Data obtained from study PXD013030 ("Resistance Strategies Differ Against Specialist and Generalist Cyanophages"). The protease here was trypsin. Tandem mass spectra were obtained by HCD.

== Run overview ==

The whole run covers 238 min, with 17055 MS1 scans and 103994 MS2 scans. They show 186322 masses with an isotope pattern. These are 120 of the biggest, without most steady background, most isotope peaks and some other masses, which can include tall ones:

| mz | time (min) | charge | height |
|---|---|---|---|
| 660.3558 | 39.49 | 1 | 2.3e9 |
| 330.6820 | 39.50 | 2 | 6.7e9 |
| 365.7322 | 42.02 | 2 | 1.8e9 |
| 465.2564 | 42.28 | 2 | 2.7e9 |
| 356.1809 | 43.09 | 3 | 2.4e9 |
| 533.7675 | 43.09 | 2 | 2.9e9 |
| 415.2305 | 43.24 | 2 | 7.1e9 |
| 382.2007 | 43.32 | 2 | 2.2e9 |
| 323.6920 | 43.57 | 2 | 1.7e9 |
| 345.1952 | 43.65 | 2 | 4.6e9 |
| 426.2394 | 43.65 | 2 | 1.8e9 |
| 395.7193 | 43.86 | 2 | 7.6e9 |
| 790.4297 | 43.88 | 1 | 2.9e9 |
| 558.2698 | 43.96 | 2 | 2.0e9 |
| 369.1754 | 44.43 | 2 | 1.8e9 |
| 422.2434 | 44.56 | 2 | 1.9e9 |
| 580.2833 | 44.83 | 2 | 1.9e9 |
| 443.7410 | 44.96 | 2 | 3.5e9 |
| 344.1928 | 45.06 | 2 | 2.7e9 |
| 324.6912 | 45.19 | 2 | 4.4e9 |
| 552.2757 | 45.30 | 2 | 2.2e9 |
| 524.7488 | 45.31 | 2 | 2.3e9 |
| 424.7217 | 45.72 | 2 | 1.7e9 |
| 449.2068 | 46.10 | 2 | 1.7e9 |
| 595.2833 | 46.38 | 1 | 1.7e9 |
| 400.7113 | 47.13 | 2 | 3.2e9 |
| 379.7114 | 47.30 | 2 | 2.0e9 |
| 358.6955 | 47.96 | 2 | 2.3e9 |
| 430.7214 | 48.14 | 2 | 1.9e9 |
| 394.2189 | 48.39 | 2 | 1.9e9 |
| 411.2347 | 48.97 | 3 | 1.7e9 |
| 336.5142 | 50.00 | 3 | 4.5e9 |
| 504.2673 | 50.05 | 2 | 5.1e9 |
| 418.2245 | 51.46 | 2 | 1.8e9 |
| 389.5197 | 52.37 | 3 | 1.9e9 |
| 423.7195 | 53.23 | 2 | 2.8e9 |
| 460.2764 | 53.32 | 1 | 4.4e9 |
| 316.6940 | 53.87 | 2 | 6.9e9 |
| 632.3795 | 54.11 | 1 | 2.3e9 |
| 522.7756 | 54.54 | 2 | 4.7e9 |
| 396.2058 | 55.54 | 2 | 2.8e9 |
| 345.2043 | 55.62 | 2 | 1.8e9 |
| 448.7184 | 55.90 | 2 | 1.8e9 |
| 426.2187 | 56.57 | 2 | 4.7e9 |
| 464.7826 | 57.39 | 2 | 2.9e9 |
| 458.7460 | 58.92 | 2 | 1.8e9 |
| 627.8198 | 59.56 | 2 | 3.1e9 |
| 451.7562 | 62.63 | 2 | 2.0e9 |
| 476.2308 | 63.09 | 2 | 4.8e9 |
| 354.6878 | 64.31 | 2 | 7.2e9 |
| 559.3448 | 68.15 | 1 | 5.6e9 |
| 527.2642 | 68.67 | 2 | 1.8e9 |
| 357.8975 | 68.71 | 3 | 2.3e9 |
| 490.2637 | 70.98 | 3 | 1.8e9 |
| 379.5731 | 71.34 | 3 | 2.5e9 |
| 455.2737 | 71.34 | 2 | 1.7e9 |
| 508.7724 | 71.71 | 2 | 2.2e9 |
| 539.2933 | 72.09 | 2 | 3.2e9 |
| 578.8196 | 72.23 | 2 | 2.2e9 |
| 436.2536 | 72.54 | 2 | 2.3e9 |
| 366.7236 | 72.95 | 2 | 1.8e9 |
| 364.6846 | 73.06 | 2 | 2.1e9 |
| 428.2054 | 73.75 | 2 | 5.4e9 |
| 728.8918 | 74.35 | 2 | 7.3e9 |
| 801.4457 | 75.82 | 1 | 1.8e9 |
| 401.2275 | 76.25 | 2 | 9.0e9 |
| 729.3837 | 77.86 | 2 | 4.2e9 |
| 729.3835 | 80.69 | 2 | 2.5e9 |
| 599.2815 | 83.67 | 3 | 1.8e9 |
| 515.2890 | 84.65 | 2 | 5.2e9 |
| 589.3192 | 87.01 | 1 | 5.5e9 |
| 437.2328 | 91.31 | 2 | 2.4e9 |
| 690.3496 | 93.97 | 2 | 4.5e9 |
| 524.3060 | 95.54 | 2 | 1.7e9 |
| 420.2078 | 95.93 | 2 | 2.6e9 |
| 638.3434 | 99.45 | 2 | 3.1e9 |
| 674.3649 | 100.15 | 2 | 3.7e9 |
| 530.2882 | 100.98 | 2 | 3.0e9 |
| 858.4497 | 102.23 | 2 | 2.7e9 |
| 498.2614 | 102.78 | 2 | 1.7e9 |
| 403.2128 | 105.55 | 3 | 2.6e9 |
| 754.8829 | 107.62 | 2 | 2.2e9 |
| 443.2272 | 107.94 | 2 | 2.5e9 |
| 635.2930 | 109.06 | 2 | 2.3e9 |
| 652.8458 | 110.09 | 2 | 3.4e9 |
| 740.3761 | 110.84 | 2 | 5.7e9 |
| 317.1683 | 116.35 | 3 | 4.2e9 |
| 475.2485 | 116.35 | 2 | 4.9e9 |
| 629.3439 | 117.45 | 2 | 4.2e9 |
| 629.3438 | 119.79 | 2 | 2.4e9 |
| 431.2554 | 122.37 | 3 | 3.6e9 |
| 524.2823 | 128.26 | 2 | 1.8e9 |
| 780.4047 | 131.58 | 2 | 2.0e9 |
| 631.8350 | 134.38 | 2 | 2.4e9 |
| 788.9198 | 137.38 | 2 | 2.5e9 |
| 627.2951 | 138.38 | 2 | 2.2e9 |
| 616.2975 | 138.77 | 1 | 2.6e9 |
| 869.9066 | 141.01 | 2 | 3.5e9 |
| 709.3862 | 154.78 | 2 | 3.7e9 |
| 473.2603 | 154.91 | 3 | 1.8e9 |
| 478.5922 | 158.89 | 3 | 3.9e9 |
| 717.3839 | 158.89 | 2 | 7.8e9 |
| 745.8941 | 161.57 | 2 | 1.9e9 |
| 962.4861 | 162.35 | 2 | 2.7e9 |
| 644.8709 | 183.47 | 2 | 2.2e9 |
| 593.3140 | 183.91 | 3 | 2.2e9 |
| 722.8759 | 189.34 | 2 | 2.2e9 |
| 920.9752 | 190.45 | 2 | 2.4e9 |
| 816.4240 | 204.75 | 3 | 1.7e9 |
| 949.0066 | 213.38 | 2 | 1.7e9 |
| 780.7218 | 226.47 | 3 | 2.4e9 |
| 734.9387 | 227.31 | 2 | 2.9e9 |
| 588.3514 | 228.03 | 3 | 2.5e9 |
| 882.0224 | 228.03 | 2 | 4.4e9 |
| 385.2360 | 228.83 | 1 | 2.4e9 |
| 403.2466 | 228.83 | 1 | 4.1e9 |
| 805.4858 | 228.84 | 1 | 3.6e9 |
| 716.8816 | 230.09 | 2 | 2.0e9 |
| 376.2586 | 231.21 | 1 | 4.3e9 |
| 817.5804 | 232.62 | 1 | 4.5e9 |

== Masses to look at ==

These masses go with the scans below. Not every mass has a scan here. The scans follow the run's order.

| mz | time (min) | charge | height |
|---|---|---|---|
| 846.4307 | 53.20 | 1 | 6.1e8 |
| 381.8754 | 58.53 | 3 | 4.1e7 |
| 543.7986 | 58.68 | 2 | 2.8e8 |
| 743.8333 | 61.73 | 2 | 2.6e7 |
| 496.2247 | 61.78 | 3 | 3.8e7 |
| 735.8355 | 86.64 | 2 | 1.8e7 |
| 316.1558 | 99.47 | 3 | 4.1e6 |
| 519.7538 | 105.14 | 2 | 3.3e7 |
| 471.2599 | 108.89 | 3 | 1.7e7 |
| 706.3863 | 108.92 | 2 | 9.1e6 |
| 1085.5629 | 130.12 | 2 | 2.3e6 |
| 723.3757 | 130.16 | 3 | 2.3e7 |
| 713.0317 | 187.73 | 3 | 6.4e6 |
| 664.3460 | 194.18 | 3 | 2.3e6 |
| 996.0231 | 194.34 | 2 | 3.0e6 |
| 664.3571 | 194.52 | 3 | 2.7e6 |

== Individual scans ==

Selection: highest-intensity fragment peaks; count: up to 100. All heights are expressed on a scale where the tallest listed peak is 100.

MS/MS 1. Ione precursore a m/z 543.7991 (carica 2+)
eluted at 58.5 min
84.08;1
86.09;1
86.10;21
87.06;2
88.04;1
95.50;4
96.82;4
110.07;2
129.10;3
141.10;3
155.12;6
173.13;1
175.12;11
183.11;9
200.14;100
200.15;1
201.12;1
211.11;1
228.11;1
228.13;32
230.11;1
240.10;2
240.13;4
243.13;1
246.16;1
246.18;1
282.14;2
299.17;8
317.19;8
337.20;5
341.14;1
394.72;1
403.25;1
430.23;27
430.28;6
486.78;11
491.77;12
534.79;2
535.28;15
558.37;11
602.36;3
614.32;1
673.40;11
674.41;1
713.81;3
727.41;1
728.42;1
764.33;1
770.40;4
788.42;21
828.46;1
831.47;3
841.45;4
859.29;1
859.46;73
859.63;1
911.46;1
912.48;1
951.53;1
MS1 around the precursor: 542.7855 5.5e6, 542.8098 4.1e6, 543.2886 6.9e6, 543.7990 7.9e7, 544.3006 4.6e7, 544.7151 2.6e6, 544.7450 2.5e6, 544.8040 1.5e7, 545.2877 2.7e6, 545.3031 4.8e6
Match: NIADDKIAAR
Probability: 99%
Not ruled out: none
What each peak is: 84.08 -> imm K-NH3; 86.10 -> imm L/I; 87.06 -> a1; 88.04 -> imm D; 175.12 -> y1; 200.14 -> a2; 211.11 -> b2-NH3; 228.13 -> b2; 246.16 -> y2; 282.14 -> b3-NH3; 299.17 -> b3; 317.19 -> y3; 337.20 -> y6 2+; 394.72 -> y7 2+; 430.23 -> y8 2+; 430.28 -> y4; 486.78 -> y9 2+; 534.79 -> p-H2O 2+; 535.28 -> p-NH3 2+; 558.37 -> y5; 673.40 -> y6; 770.40 -> b7; 788.42 -> y7; 859.46 -> y8; 912.48 -> b9

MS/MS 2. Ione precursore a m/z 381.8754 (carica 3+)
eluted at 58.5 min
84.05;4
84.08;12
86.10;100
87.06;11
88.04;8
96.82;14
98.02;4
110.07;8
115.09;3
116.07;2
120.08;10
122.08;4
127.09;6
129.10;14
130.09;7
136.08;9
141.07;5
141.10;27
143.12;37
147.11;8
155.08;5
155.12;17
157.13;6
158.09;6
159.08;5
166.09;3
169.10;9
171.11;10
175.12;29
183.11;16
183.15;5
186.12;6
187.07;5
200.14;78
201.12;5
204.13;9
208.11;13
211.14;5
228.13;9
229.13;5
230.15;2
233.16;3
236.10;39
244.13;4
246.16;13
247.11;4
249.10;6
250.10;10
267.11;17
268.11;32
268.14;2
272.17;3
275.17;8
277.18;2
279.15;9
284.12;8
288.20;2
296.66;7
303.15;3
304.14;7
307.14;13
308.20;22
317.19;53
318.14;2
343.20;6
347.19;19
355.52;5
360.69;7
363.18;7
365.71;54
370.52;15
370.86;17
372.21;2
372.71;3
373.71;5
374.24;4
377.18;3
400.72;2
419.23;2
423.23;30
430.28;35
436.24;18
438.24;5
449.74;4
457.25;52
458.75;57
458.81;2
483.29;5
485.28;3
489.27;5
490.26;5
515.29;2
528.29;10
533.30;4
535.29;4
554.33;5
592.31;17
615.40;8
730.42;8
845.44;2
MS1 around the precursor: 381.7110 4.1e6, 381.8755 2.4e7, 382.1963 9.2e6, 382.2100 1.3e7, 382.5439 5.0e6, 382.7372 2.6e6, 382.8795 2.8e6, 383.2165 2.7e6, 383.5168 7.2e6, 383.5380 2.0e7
Relative to scan 1, this peptide measures about 57.02 Da heavier. Recurring here: scan 1's b2, y1, y2, y3 and y4. Moved by the same mass, divided by the ion's charge: that scan's y5 to 615.40, y6 to 730.42, y6 2+ to 365.71, y7 to 845.44, y7 2+ to 423.23.
Match: NIADDK[Carbamidomethyl]IAAR
Probability: 90%
Not ruled out: none
What each peak is: 86.10 -> imm L/I; 87.06 -> a1; 88.04 -> imm D; 158.09 -> y1-NH3; 159.08 -> internal AD-CO; 175.12 -> y1; 187.07 -> internal AD; 200.14 -> a2; 228.13 -> b2; 229.13 -> y2-NH3; 246.16 -> y2; 308.20 -> y5 2+; 317.19 -> y3; 365.71 -> y6 2+; 423.23 -> y7 2+; 430.28 -> y4; 449.74 -> b8 2+; 458.75 -> y8 2+; 515.29 -> y9 2+; 615.40 -> y5; 730.42 -> y6; 845.44 -> y7

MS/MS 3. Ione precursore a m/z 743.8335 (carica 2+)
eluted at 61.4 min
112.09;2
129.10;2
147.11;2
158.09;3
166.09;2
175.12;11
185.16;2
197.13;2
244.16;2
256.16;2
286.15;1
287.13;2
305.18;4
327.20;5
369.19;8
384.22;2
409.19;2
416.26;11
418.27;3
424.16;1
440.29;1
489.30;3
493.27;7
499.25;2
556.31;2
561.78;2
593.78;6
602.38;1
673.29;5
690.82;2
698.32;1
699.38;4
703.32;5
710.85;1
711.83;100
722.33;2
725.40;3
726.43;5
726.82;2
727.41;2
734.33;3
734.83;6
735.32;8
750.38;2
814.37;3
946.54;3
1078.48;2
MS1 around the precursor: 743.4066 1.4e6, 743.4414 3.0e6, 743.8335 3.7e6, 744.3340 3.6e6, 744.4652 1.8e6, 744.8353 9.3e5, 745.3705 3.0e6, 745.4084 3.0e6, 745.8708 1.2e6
Match: NADRTDLYEM[Oxidation]SR
Probability: 90%
Not ruled out: none
What each peak is: 112.09 -> imm R-NH3; 158.09 -> a2; 175.12 -> y1; 409.19 -> y3; 561.78 -> y9-CH4SO 2+; 593.78 -> y9 2+; 673.29 -> b6; 711.83 -> p-CH4SO 2+; 734.83 -> p-H2O 2+; 735.32 -> p-NH3 2+; 750.38 -> y6-CH4SO; 814.37 -> y6; 1078.48 -> b9

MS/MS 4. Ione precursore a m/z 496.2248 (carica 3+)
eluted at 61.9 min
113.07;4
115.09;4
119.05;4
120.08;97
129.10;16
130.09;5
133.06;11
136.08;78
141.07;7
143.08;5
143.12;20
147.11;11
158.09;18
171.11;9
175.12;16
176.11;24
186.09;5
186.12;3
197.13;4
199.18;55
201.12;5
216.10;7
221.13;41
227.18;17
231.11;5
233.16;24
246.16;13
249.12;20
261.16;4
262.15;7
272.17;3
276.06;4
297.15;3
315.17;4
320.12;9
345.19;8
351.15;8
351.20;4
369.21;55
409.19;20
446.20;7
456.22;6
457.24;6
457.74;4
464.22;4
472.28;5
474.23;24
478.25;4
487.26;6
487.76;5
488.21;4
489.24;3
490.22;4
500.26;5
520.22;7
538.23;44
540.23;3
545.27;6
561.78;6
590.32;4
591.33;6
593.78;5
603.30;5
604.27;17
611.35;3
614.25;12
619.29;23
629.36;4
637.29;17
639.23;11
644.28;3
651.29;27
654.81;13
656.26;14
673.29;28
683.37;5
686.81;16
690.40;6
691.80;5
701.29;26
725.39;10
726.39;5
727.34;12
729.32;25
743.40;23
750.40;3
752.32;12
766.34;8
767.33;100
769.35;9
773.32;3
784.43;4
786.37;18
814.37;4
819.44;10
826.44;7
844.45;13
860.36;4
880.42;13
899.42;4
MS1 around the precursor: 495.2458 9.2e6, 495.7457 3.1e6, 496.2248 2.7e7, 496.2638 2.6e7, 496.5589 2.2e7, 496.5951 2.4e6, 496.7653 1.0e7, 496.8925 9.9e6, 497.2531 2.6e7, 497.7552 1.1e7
Same neutral mass as scan 3, at another charge and at about the same time. The peaks in common include scan 3's b6, y1, y3, y6 and y9 2+.
Match: NADRTDLYEM[Oxidation]SR
Probability: 99%
Not ruled out: none
What each peak is: 136.08 -> imm Y; 158.09 -> a2; 175.12 -> y1; 186.09 -> b2; 262.15 -> y2; 345.19 -> y3-CH4SO; 351.15 -> y5 2+; 409.19 -> y3; 474.23 -> y4-CH4SO; 490.22 -> p-H2O 3+; 520.22 -> y4-H2O; 538.23 -> y4; 561.78 -> y9-CH4SO 2+; 593.78 -> y9 2+; 619.29 -> y10-CH4SO 2+; 637.29 -> y5-CH4SO; 651.29 -> y10 2+; 654.81 -> y11-CH4SO 2+; 656.26 -> b6-NH3; 673.29 -> b6; 686.81 -> y11 2+; 701.29 -> y5; 769.35 -> b7-NH3; 786.37 -> b7; 814.37 -> y6

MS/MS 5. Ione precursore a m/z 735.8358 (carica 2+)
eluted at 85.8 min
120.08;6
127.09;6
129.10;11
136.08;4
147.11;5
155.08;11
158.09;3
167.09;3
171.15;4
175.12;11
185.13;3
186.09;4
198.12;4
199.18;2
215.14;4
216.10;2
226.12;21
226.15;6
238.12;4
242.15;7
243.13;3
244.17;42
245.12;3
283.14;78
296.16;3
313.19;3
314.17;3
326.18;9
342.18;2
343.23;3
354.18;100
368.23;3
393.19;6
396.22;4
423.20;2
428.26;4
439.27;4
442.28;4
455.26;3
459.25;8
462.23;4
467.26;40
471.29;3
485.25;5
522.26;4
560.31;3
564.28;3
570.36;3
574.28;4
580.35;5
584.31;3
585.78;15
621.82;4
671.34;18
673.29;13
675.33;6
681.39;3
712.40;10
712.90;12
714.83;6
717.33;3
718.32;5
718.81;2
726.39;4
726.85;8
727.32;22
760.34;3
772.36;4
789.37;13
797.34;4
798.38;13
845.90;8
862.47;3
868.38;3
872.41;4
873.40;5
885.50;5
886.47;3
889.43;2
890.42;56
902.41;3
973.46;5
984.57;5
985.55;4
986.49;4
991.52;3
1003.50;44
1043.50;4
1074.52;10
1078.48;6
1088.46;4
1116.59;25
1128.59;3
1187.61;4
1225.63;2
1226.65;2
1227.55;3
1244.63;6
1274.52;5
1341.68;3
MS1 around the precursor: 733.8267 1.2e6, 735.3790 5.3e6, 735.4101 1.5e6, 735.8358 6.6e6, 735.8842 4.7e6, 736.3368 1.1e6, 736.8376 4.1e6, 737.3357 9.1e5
Compared with scan 3, the neutral mass is about 16.00 Da lighter. Shared peaks include scan 3's b6, b9 and y1. Moved by the same mass, divided by the ion's charge: scan 3's y3 to 393.19, y6 to 798.38, y9 2+ to 585.78.
Match: NADRTDLYEMSR
Probability: 90%
Not ruled out: none
What each peak is: 136.08 -> imm Y; 158.09 -> a2; 175.12 -> y1; 186.09 -> b2; 245.12 -> y2-NH3; 393.19 -> y3; 585.78 -> y9 2+; 673.29 -> b6; 727.32 -> p-NH3 2+; 798.38 -> y6; 1078.48 -> b9
Probably co-isolated: VVDAGYAGYDSAER [z=2] - 314.17 -> b3; 462.23 -> y4; 797.34 -> y7; 868.38 -> y8; 1088.46 -> y10; 1274.52 -> y12

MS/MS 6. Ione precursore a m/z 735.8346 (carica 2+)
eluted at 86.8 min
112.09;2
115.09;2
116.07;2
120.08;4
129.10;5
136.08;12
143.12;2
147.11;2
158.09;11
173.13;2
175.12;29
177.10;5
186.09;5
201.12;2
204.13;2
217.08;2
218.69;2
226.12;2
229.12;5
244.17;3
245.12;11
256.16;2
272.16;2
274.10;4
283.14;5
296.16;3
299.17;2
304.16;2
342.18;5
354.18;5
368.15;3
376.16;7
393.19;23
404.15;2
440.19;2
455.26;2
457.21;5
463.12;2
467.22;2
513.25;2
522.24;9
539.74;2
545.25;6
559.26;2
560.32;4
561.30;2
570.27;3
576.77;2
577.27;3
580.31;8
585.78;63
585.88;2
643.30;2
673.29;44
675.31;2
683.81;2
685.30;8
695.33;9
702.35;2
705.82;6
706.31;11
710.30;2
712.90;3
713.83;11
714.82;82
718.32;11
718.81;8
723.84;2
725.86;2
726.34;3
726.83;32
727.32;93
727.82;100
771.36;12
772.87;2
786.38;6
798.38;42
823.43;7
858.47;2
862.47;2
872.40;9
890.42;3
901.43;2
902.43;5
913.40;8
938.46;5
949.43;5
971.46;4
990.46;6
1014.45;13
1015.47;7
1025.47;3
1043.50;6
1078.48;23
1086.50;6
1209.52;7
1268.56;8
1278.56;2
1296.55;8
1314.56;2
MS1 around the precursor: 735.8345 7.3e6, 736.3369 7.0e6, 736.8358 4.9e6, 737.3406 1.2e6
Same precursor as scan 5. Recurring here: that scan's b2, b6, b9, y1, y3, y6 and y9 2+.
Match: NADRTDLYEMSR
Probability: 99%
Not ruled out: none
What each peak is: 112.09 -> imm R-NH3; 136.08 -> imm Y; 158.09 -> a2; 175.12 -> y1; 186.09 -> b2; 201.12 -> internal DL-CO; 217.08 -> internal TD; 229.12 -> internal DL; 245.12 -> y2-NH3; 376.16 -> y3-NH3; 393.19 -> y3; 440.19 -> b4-NH3; 457.21 -> b4; 539.74 -> b9 2+; 576.77 -> y9-H2O 2+; 577.27 -> y9-NH3 2+; 585.78 -> y9 2+; 643.30 -> y10 2+; 673.29 -> b6; 685.30 -> y5; 726.83 -> p-H2O 2+; 727.32 -> p-NH3 2+; 727.82 -> p-NH3 2+ isotope; 786.38 -> b7; 798.38 -> y6; 913.40 -> y7; 949.43 -> b8; 1014.45 -> y8; 1078.48 -> b9; 1209.52 -> b10; 1268.56 -> y10-NH3; 1296.55 -> b11

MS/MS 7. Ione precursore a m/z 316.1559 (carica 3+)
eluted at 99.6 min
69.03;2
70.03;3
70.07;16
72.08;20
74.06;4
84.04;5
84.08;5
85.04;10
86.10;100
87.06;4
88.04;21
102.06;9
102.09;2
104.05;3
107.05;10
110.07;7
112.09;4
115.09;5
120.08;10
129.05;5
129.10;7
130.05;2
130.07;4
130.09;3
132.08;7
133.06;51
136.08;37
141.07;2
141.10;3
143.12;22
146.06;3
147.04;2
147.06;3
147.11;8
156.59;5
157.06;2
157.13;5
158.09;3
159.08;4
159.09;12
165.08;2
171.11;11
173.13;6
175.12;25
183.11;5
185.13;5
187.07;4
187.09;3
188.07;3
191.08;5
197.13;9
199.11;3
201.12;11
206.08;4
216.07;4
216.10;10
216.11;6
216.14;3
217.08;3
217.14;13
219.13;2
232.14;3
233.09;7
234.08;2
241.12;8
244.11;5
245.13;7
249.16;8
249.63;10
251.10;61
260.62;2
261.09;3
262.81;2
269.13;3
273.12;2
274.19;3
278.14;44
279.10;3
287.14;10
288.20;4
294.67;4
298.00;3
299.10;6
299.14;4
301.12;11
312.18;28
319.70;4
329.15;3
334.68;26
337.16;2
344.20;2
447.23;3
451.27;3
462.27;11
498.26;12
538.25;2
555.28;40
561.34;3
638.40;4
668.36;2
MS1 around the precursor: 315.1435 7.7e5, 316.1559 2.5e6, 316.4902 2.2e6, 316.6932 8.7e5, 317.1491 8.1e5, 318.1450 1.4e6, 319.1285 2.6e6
Match: DYLGWHR
Probability: 95%
Not ruled out: none
What each peak is: 86.10 -> imm L/I; 88.04 -> a1; 110.07 -> imm H; 112.09 -> imm R-NH3; 136.08 -> imm Y; 143.12 -> internal LG-CO; 156.59 -> y2 2+; 158.09 -> y1-NH3; 159.09 -> imm W; 171.11 -> internal LG; 175.12 -> y1; 216.11 -> internal GW-CO; 241.12 -> y3-NH3 2+; 244.11 -> internal GW; 249.63 -> y3 2+; 251.10 -> a2; 261.09 -> b2-H2O; 278.14 -> y4 2+; 279.10 -> b2; 312.18 -> y2; 334.68 -> y5 2+; 498.26 -> y3; 538.25 -> y4-NH3; 555.28 -> y4; 668.36 -> y5

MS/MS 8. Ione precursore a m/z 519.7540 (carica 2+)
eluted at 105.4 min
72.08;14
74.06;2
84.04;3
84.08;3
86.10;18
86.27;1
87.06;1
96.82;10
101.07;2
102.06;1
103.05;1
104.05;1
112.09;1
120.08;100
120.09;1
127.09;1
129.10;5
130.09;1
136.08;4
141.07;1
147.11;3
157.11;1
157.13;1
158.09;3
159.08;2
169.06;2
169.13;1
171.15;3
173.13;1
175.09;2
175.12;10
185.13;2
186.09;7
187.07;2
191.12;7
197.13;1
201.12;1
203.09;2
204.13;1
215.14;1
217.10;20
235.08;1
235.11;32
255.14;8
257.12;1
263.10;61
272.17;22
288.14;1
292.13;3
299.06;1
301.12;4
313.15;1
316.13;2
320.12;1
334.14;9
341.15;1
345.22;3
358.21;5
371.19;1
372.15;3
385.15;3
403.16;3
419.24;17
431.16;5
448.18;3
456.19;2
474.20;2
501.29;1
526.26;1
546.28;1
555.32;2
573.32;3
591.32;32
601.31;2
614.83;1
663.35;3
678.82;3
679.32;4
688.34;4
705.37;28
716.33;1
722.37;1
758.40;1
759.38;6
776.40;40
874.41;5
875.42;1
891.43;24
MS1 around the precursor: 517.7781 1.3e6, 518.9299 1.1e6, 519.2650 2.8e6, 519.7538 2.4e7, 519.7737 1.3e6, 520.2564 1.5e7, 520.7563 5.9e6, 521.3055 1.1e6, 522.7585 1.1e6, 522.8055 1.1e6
Match: FDANATFPR
Probability: 99%
Not ruled out: none
What each peak is: 74.06 -> imm T; 87.06 -> imm N; 112.09 -> imm R-NH3; 120.08 -> imm F; 157.11 -> y1-H2O; 158.09 -> y1-NH3; 159.08 -> internal DA-CO; 175.12 -> y1; 186.09 -> internal AN; 187.07 -> internal DA; 235.11 -> a2; 255.14 -> y2-NH3; 257.12 -> internal ANA; 263.10 -> b2; 272.17 -> y2; 301.12 -> internal DAN; 316.13 -> b3-H2O; 334.14 -> b3; 372.15 -> internal DANA; 419.24 -> y3; 431.16 -> b4-NH3; 448.18 -> b4; 573.32 -> y5-H2O; 591.32 -> y5; 688.34 -> y6-NH3; 705.37 -> y6; 759.38 -> y7-NH3; 776.40 -> y7; 874.41 -> y8-NH3; 891.43 -> y8

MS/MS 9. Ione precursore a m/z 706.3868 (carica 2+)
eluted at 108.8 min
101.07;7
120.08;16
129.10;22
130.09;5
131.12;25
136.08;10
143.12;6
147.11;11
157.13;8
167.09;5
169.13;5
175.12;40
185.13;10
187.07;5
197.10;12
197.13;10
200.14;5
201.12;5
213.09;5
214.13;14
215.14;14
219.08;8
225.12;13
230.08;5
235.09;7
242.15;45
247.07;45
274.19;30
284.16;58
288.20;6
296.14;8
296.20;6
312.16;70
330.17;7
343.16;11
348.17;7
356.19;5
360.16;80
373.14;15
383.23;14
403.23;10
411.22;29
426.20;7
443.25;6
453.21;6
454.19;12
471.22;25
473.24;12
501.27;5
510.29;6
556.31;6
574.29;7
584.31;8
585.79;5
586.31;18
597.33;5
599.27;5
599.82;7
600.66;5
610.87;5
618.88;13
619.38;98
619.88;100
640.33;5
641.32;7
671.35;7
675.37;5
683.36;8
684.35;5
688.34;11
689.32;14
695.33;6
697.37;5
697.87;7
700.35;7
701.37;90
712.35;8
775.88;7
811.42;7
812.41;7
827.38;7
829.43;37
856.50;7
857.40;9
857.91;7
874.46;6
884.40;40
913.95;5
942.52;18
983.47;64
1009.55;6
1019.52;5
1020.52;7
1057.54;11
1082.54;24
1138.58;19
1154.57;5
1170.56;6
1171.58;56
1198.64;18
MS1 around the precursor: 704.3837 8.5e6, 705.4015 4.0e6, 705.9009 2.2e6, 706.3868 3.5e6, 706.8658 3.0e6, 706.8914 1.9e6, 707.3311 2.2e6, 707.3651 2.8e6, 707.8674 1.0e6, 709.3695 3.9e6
Match: GRPGAVSALAEEVR
Probability: 90%
Not ruled out: none
What each peak is: 175.12 -> y1; 197.10 -> b2-NH3; 214.13 -> b2; 274.19 -> y2; 403.23 -> y3; 599.82 -> y12 2+; 697.87 -> p-NH3 2+; 874.46 -> y8; 1009.55 -> b11; 1138.58 -> b12; 1198.64 -> y12

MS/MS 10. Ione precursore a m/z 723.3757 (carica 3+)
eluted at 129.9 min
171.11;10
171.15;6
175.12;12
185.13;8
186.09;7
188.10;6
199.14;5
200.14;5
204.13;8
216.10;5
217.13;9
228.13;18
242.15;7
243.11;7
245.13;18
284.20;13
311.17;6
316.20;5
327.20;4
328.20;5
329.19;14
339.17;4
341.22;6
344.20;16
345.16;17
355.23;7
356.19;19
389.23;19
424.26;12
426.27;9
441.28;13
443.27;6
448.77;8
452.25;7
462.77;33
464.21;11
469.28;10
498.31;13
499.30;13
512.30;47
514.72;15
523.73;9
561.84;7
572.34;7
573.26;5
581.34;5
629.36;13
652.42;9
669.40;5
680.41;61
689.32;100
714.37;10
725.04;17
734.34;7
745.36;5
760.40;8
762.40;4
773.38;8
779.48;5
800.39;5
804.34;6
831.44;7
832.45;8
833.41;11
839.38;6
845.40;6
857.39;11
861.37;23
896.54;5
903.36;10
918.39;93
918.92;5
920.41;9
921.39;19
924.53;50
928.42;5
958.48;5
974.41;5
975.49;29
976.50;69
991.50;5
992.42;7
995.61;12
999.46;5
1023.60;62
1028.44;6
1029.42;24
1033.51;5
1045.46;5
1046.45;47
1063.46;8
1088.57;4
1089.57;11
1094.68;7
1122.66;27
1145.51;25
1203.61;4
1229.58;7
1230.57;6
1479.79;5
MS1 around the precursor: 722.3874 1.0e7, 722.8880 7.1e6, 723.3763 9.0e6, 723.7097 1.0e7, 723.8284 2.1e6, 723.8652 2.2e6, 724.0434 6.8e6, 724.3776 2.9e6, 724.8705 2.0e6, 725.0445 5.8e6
Match: VVREPVPFVVQGGDPQSSDR
Probability: 99%
Not ruled out: none
What each peak is: 171.15 -> a2; 175.12 -> y1; 186.09 -> internal QG; 188.10 -> internal QS-CO; 199.14 -> b2; 200.14 -> internal VQ-CO; 216.10 -> internal QS; 217.13 -> internal PF-CO; 228.13 -> internal VQ; 243.11 -> internal QGG; 245.13 -> internal PF; 327.20 -> internal VVQ; 344.20 -> internal VPF; 345.16 -> y6 2+; 389.23 -> b7 2+; 443.27 -> internal VPFV; 462.77 -> b8 2+; 464.21 -> y4; 512.30 -> b9 2+; 514.72 -> y10-H2O 2+; 523.73 -> y10 2+; 561.84 -> b10 2+; 573.26 -> y11 2+; 581.34 -> b5; 680.41 -> b6; 689.32 -> y6; 804.34 -> y7; 861.37 -> y8; 896.54 -> a8; 918.39 -> y9; 924.53 -> b8; 995.61 -> a9; 1023.60 -> b9; 1028.44 -> y10-H2O; 1029.42 -> y10-NH3; 1046.45 -> y10; 1094.68 -> a10; 1122.66 -> b10; 1145.51 -> y11; 1479.79 -> b14
Probably co-isolated: LGANIGSAMGPTGLGK [z=2] - 171.11 -> b2; 204.13 -> y2; 242.15 -> b3; 356.19 -> b4; 469.28 -> b5; 572.34 -> y6; 629.36 -> y7; 760.40 -> y8; 831.44 -> y9; 975.49 -> y11; 1088.57 -> y12

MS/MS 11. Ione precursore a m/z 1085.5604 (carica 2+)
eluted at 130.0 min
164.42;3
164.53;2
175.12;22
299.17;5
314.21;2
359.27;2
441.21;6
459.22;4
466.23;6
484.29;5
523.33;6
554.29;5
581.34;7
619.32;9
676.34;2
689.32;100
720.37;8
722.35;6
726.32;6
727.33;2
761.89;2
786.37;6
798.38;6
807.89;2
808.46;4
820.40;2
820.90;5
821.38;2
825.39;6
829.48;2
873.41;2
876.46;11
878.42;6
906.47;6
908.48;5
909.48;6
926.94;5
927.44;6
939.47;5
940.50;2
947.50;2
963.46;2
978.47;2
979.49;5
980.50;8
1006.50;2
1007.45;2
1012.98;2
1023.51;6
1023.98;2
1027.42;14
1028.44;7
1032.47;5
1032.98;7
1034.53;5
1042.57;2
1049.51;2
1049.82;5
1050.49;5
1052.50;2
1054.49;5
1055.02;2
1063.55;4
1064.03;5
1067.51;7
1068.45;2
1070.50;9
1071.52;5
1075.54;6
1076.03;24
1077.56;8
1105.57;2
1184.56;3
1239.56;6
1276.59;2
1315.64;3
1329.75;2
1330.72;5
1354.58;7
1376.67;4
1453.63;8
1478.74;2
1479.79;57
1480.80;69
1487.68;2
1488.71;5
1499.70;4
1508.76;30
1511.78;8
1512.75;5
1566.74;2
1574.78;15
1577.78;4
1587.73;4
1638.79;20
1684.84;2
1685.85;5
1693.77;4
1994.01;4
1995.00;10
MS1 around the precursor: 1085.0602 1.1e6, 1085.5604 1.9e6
Match: VVREPVPFVVQGGDPQSSDR selected as M+2
Probability: 30%
Not ruled out: none
What each peak is: 175.12 -> y1; 484.29 -> b4; 581.34 -> b5; 689.32 -> y6; 1028.44 -> y10-H2O; 1075.54 -> p-H2O 2+; 1076.03 -> p-NH3 2+; 1479.79 -> b14; 1480.80 -> b14 isotope; 1488.71 -> y14; 1684.84 -> y16; 1685.85 -> y16 isotope; 1994.01 -> b19; 1995.00 -> b19 isotope

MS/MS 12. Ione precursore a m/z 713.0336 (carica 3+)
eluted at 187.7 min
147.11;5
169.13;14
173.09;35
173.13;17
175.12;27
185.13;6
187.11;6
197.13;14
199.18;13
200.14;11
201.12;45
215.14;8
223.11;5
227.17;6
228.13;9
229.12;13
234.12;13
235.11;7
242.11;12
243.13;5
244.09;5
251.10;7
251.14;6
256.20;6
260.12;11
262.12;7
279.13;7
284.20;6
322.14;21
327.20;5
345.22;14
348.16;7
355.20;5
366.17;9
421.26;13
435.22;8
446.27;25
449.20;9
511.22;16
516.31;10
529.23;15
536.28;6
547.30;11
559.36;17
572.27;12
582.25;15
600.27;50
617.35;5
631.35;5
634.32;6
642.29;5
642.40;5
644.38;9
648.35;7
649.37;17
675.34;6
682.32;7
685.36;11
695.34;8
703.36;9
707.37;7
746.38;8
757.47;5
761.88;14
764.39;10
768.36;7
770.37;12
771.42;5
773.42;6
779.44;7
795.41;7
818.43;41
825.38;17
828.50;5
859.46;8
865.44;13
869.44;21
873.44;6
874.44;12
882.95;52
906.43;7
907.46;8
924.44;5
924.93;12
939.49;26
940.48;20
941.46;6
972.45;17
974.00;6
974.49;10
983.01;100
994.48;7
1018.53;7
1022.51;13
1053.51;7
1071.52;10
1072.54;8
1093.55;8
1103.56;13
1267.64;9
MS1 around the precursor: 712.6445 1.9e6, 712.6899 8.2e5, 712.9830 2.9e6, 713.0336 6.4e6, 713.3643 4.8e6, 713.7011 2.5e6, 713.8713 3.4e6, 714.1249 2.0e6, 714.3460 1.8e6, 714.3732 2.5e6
Match: TASLEIRPFQETDLDFVR
Probability: 99%
Not ruled out: none
What each peak is: 173.09 -> b2; 175.12 -> y1; 242.11 -> b3-H2O; 260.12 -> b3; 355.20 -> b4-H2O; 421.26 -> y3; 536.28 -> y4; 631.35 -> y5-H2O; 649.37 -> y5; 746.38 -> y6-H2O; 761.88 -> y12 2+; 764.39 -> y6; 818.43 -> y13 2+; 865.44 -> y7; 874.44 -> y14-NH3 2+; 882.95 -> y14 2+; 939.49 -> y15 2+; 974.00 -> y16-H2O 2+; 974.49 -> y16-NH3 2+; 983.01 -> y16 2+; 994.48 -> y8; 1018.53 -> y17 2+

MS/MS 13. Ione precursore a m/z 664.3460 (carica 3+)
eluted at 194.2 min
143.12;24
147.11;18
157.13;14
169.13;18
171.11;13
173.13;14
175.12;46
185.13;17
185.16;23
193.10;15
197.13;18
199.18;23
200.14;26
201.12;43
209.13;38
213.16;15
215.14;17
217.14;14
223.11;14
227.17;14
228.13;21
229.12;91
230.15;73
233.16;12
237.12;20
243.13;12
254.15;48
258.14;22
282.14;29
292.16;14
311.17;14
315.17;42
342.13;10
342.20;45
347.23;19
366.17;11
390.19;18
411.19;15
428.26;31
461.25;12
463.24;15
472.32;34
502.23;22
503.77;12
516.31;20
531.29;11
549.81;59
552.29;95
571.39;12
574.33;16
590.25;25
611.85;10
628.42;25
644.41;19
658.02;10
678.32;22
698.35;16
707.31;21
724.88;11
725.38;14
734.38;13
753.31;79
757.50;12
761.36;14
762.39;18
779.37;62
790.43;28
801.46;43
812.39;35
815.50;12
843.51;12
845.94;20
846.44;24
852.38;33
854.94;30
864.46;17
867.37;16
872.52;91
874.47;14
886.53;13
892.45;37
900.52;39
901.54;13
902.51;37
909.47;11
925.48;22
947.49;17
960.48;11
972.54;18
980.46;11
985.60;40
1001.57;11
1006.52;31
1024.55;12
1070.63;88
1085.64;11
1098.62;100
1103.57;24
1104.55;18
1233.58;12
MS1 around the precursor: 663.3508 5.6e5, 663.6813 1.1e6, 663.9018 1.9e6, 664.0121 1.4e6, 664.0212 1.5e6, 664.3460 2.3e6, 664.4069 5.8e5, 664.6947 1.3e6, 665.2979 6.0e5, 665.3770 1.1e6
Match: LMLN[Deamidated]EALTPPFSSNVIDK selected as M+1
Probability: 35%
Not ruled out: none
What each peak is: 147.11 -> y1; 217.14 -> a2; 503.77 -> y9 2+; 552.29 -> y10 2+; 909.47 -> y8; 1006.52 -> y9; 1103.57 -> y10

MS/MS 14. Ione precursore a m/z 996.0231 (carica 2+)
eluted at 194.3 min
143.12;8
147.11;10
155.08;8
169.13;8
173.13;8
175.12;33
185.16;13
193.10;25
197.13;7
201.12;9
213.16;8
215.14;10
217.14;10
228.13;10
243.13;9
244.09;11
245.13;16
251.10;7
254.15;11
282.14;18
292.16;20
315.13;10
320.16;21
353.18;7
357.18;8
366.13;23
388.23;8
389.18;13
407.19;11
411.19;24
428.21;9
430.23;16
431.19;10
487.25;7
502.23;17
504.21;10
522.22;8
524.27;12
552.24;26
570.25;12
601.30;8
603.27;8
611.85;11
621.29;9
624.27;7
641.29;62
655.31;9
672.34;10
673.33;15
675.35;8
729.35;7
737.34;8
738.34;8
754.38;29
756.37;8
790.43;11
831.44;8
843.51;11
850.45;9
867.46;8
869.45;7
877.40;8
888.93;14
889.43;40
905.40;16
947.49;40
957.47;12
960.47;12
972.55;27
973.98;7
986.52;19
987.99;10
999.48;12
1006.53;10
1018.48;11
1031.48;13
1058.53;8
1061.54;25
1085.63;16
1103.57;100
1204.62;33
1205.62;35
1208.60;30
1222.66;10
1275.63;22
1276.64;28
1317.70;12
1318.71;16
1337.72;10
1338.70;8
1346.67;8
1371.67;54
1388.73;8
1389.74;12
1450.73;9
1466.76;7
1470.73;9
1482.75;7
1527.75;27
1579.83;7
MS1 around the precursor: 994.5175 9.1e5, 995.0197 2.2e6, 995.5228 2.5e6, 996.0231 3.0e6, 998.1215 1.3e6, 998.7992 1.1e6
Match: LMLNEALTPPFSSNVIDK selected as M+2
Probability: 90%
Not ruled out: none
What each peak is: 147.11 -> y1; 217.14 -> a2; 245.13 -> b2; 601.30 -> b5; 655.31 -> b6-NH3; 672.34 -> b6; 869.45 -> b8-NH3; 1103.57 -> y10; 1204.62 -> y11; 1205.62 -> y11 isotope; 1317.70 -> y12; 1318.71 -> y12 isotope

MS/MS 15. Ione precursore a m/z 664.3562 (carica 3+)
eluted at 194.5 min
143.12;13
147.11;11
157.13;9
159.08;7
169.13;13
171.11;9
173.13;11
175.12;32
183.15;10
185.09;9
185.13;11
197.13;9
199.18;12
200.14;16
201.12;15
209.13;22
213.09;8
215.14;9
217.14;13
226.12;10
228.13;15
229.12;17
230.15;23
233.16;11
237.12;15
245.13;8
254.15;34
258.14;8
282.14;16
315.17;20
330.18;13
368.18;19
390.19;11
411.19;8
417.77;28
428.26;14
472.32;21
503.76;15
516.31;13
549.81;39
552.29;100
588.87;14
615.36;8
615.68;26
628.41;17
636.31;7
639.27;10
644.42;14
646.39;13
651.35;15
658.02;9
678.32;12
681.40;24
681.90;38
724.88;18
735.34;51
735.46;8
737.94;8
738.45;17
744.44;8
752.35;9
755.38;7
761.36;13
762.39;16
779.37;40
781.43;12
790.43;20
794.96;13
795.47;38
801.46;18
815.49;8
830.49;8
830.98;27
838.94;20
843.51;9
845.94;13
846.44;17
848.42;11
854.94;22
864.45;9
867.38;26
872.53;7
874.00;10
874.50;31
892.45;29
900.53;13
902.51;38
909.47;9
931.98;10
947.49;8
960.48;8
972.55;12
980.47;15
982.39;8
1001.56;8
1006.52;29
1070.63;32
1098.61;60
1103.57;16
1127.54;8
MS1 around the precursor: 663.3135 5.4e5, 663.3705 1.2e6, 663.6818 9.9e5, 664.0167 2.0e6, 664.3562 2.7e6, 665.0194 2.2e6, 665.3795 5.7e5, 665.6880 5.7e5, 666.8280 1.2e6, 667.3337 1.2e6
Match: LMLNEALTPPFSSNVIDK selected as M+2
Probability: 50%
Not ruled out: none
What each peak is: 147.11 -> y1; 217.14 -> a2; 245.13 -> b2; 503.76 -> y9 2+; 552.29 -> y10 2+; 762.39 -> y7; 909.47 -> y8; 1006.52 -> y9; 1103.57 -> y10

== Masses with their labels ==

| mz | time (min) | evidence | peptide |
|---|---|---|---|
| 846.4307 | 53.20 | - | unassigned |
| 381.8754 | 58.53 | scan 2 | NIADDK[Carbamidomethyl]IAAR |
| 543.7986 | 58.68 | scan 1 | NIADDKIAAR |
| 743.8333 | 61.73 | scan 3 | NADRTDLYEM[Oxidation]SR |
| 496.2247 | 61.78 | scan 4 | NADRTDLYEM[Oxidation]SR |
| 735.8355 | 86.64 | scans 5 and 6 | NADRTDLYEMSR |
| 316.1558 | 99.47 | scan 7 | DYLGWHR |
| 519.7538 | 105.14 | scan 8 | FDANATFPR |
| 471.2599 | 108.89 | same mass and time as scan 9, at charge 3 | GRPGAVSALAEEVR |
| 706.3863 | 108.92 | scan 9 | GRPGAVSALAEEVR |
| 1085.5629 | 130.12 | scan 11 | VVREPVPFVVQGGDPQSSDR selected as M+2 (only a guess) |
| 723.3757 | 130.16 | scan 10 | VVREPVPFVVQGGDPQSSDR |
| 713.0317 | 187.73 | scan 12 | TASLEIRPFQETDLDFVR |
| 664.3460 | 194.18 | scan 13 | LMLN[Deamidated]EALTPPFSSNVIDK selected as M+1 (only a guess) |
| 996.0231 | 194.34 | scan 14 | LMLNEALTPPFSSNVIDK selected as M+2 |
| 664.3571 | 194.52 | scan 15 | LMLNEALTPPFSSNVIDK selected as M+2 (uncertain) |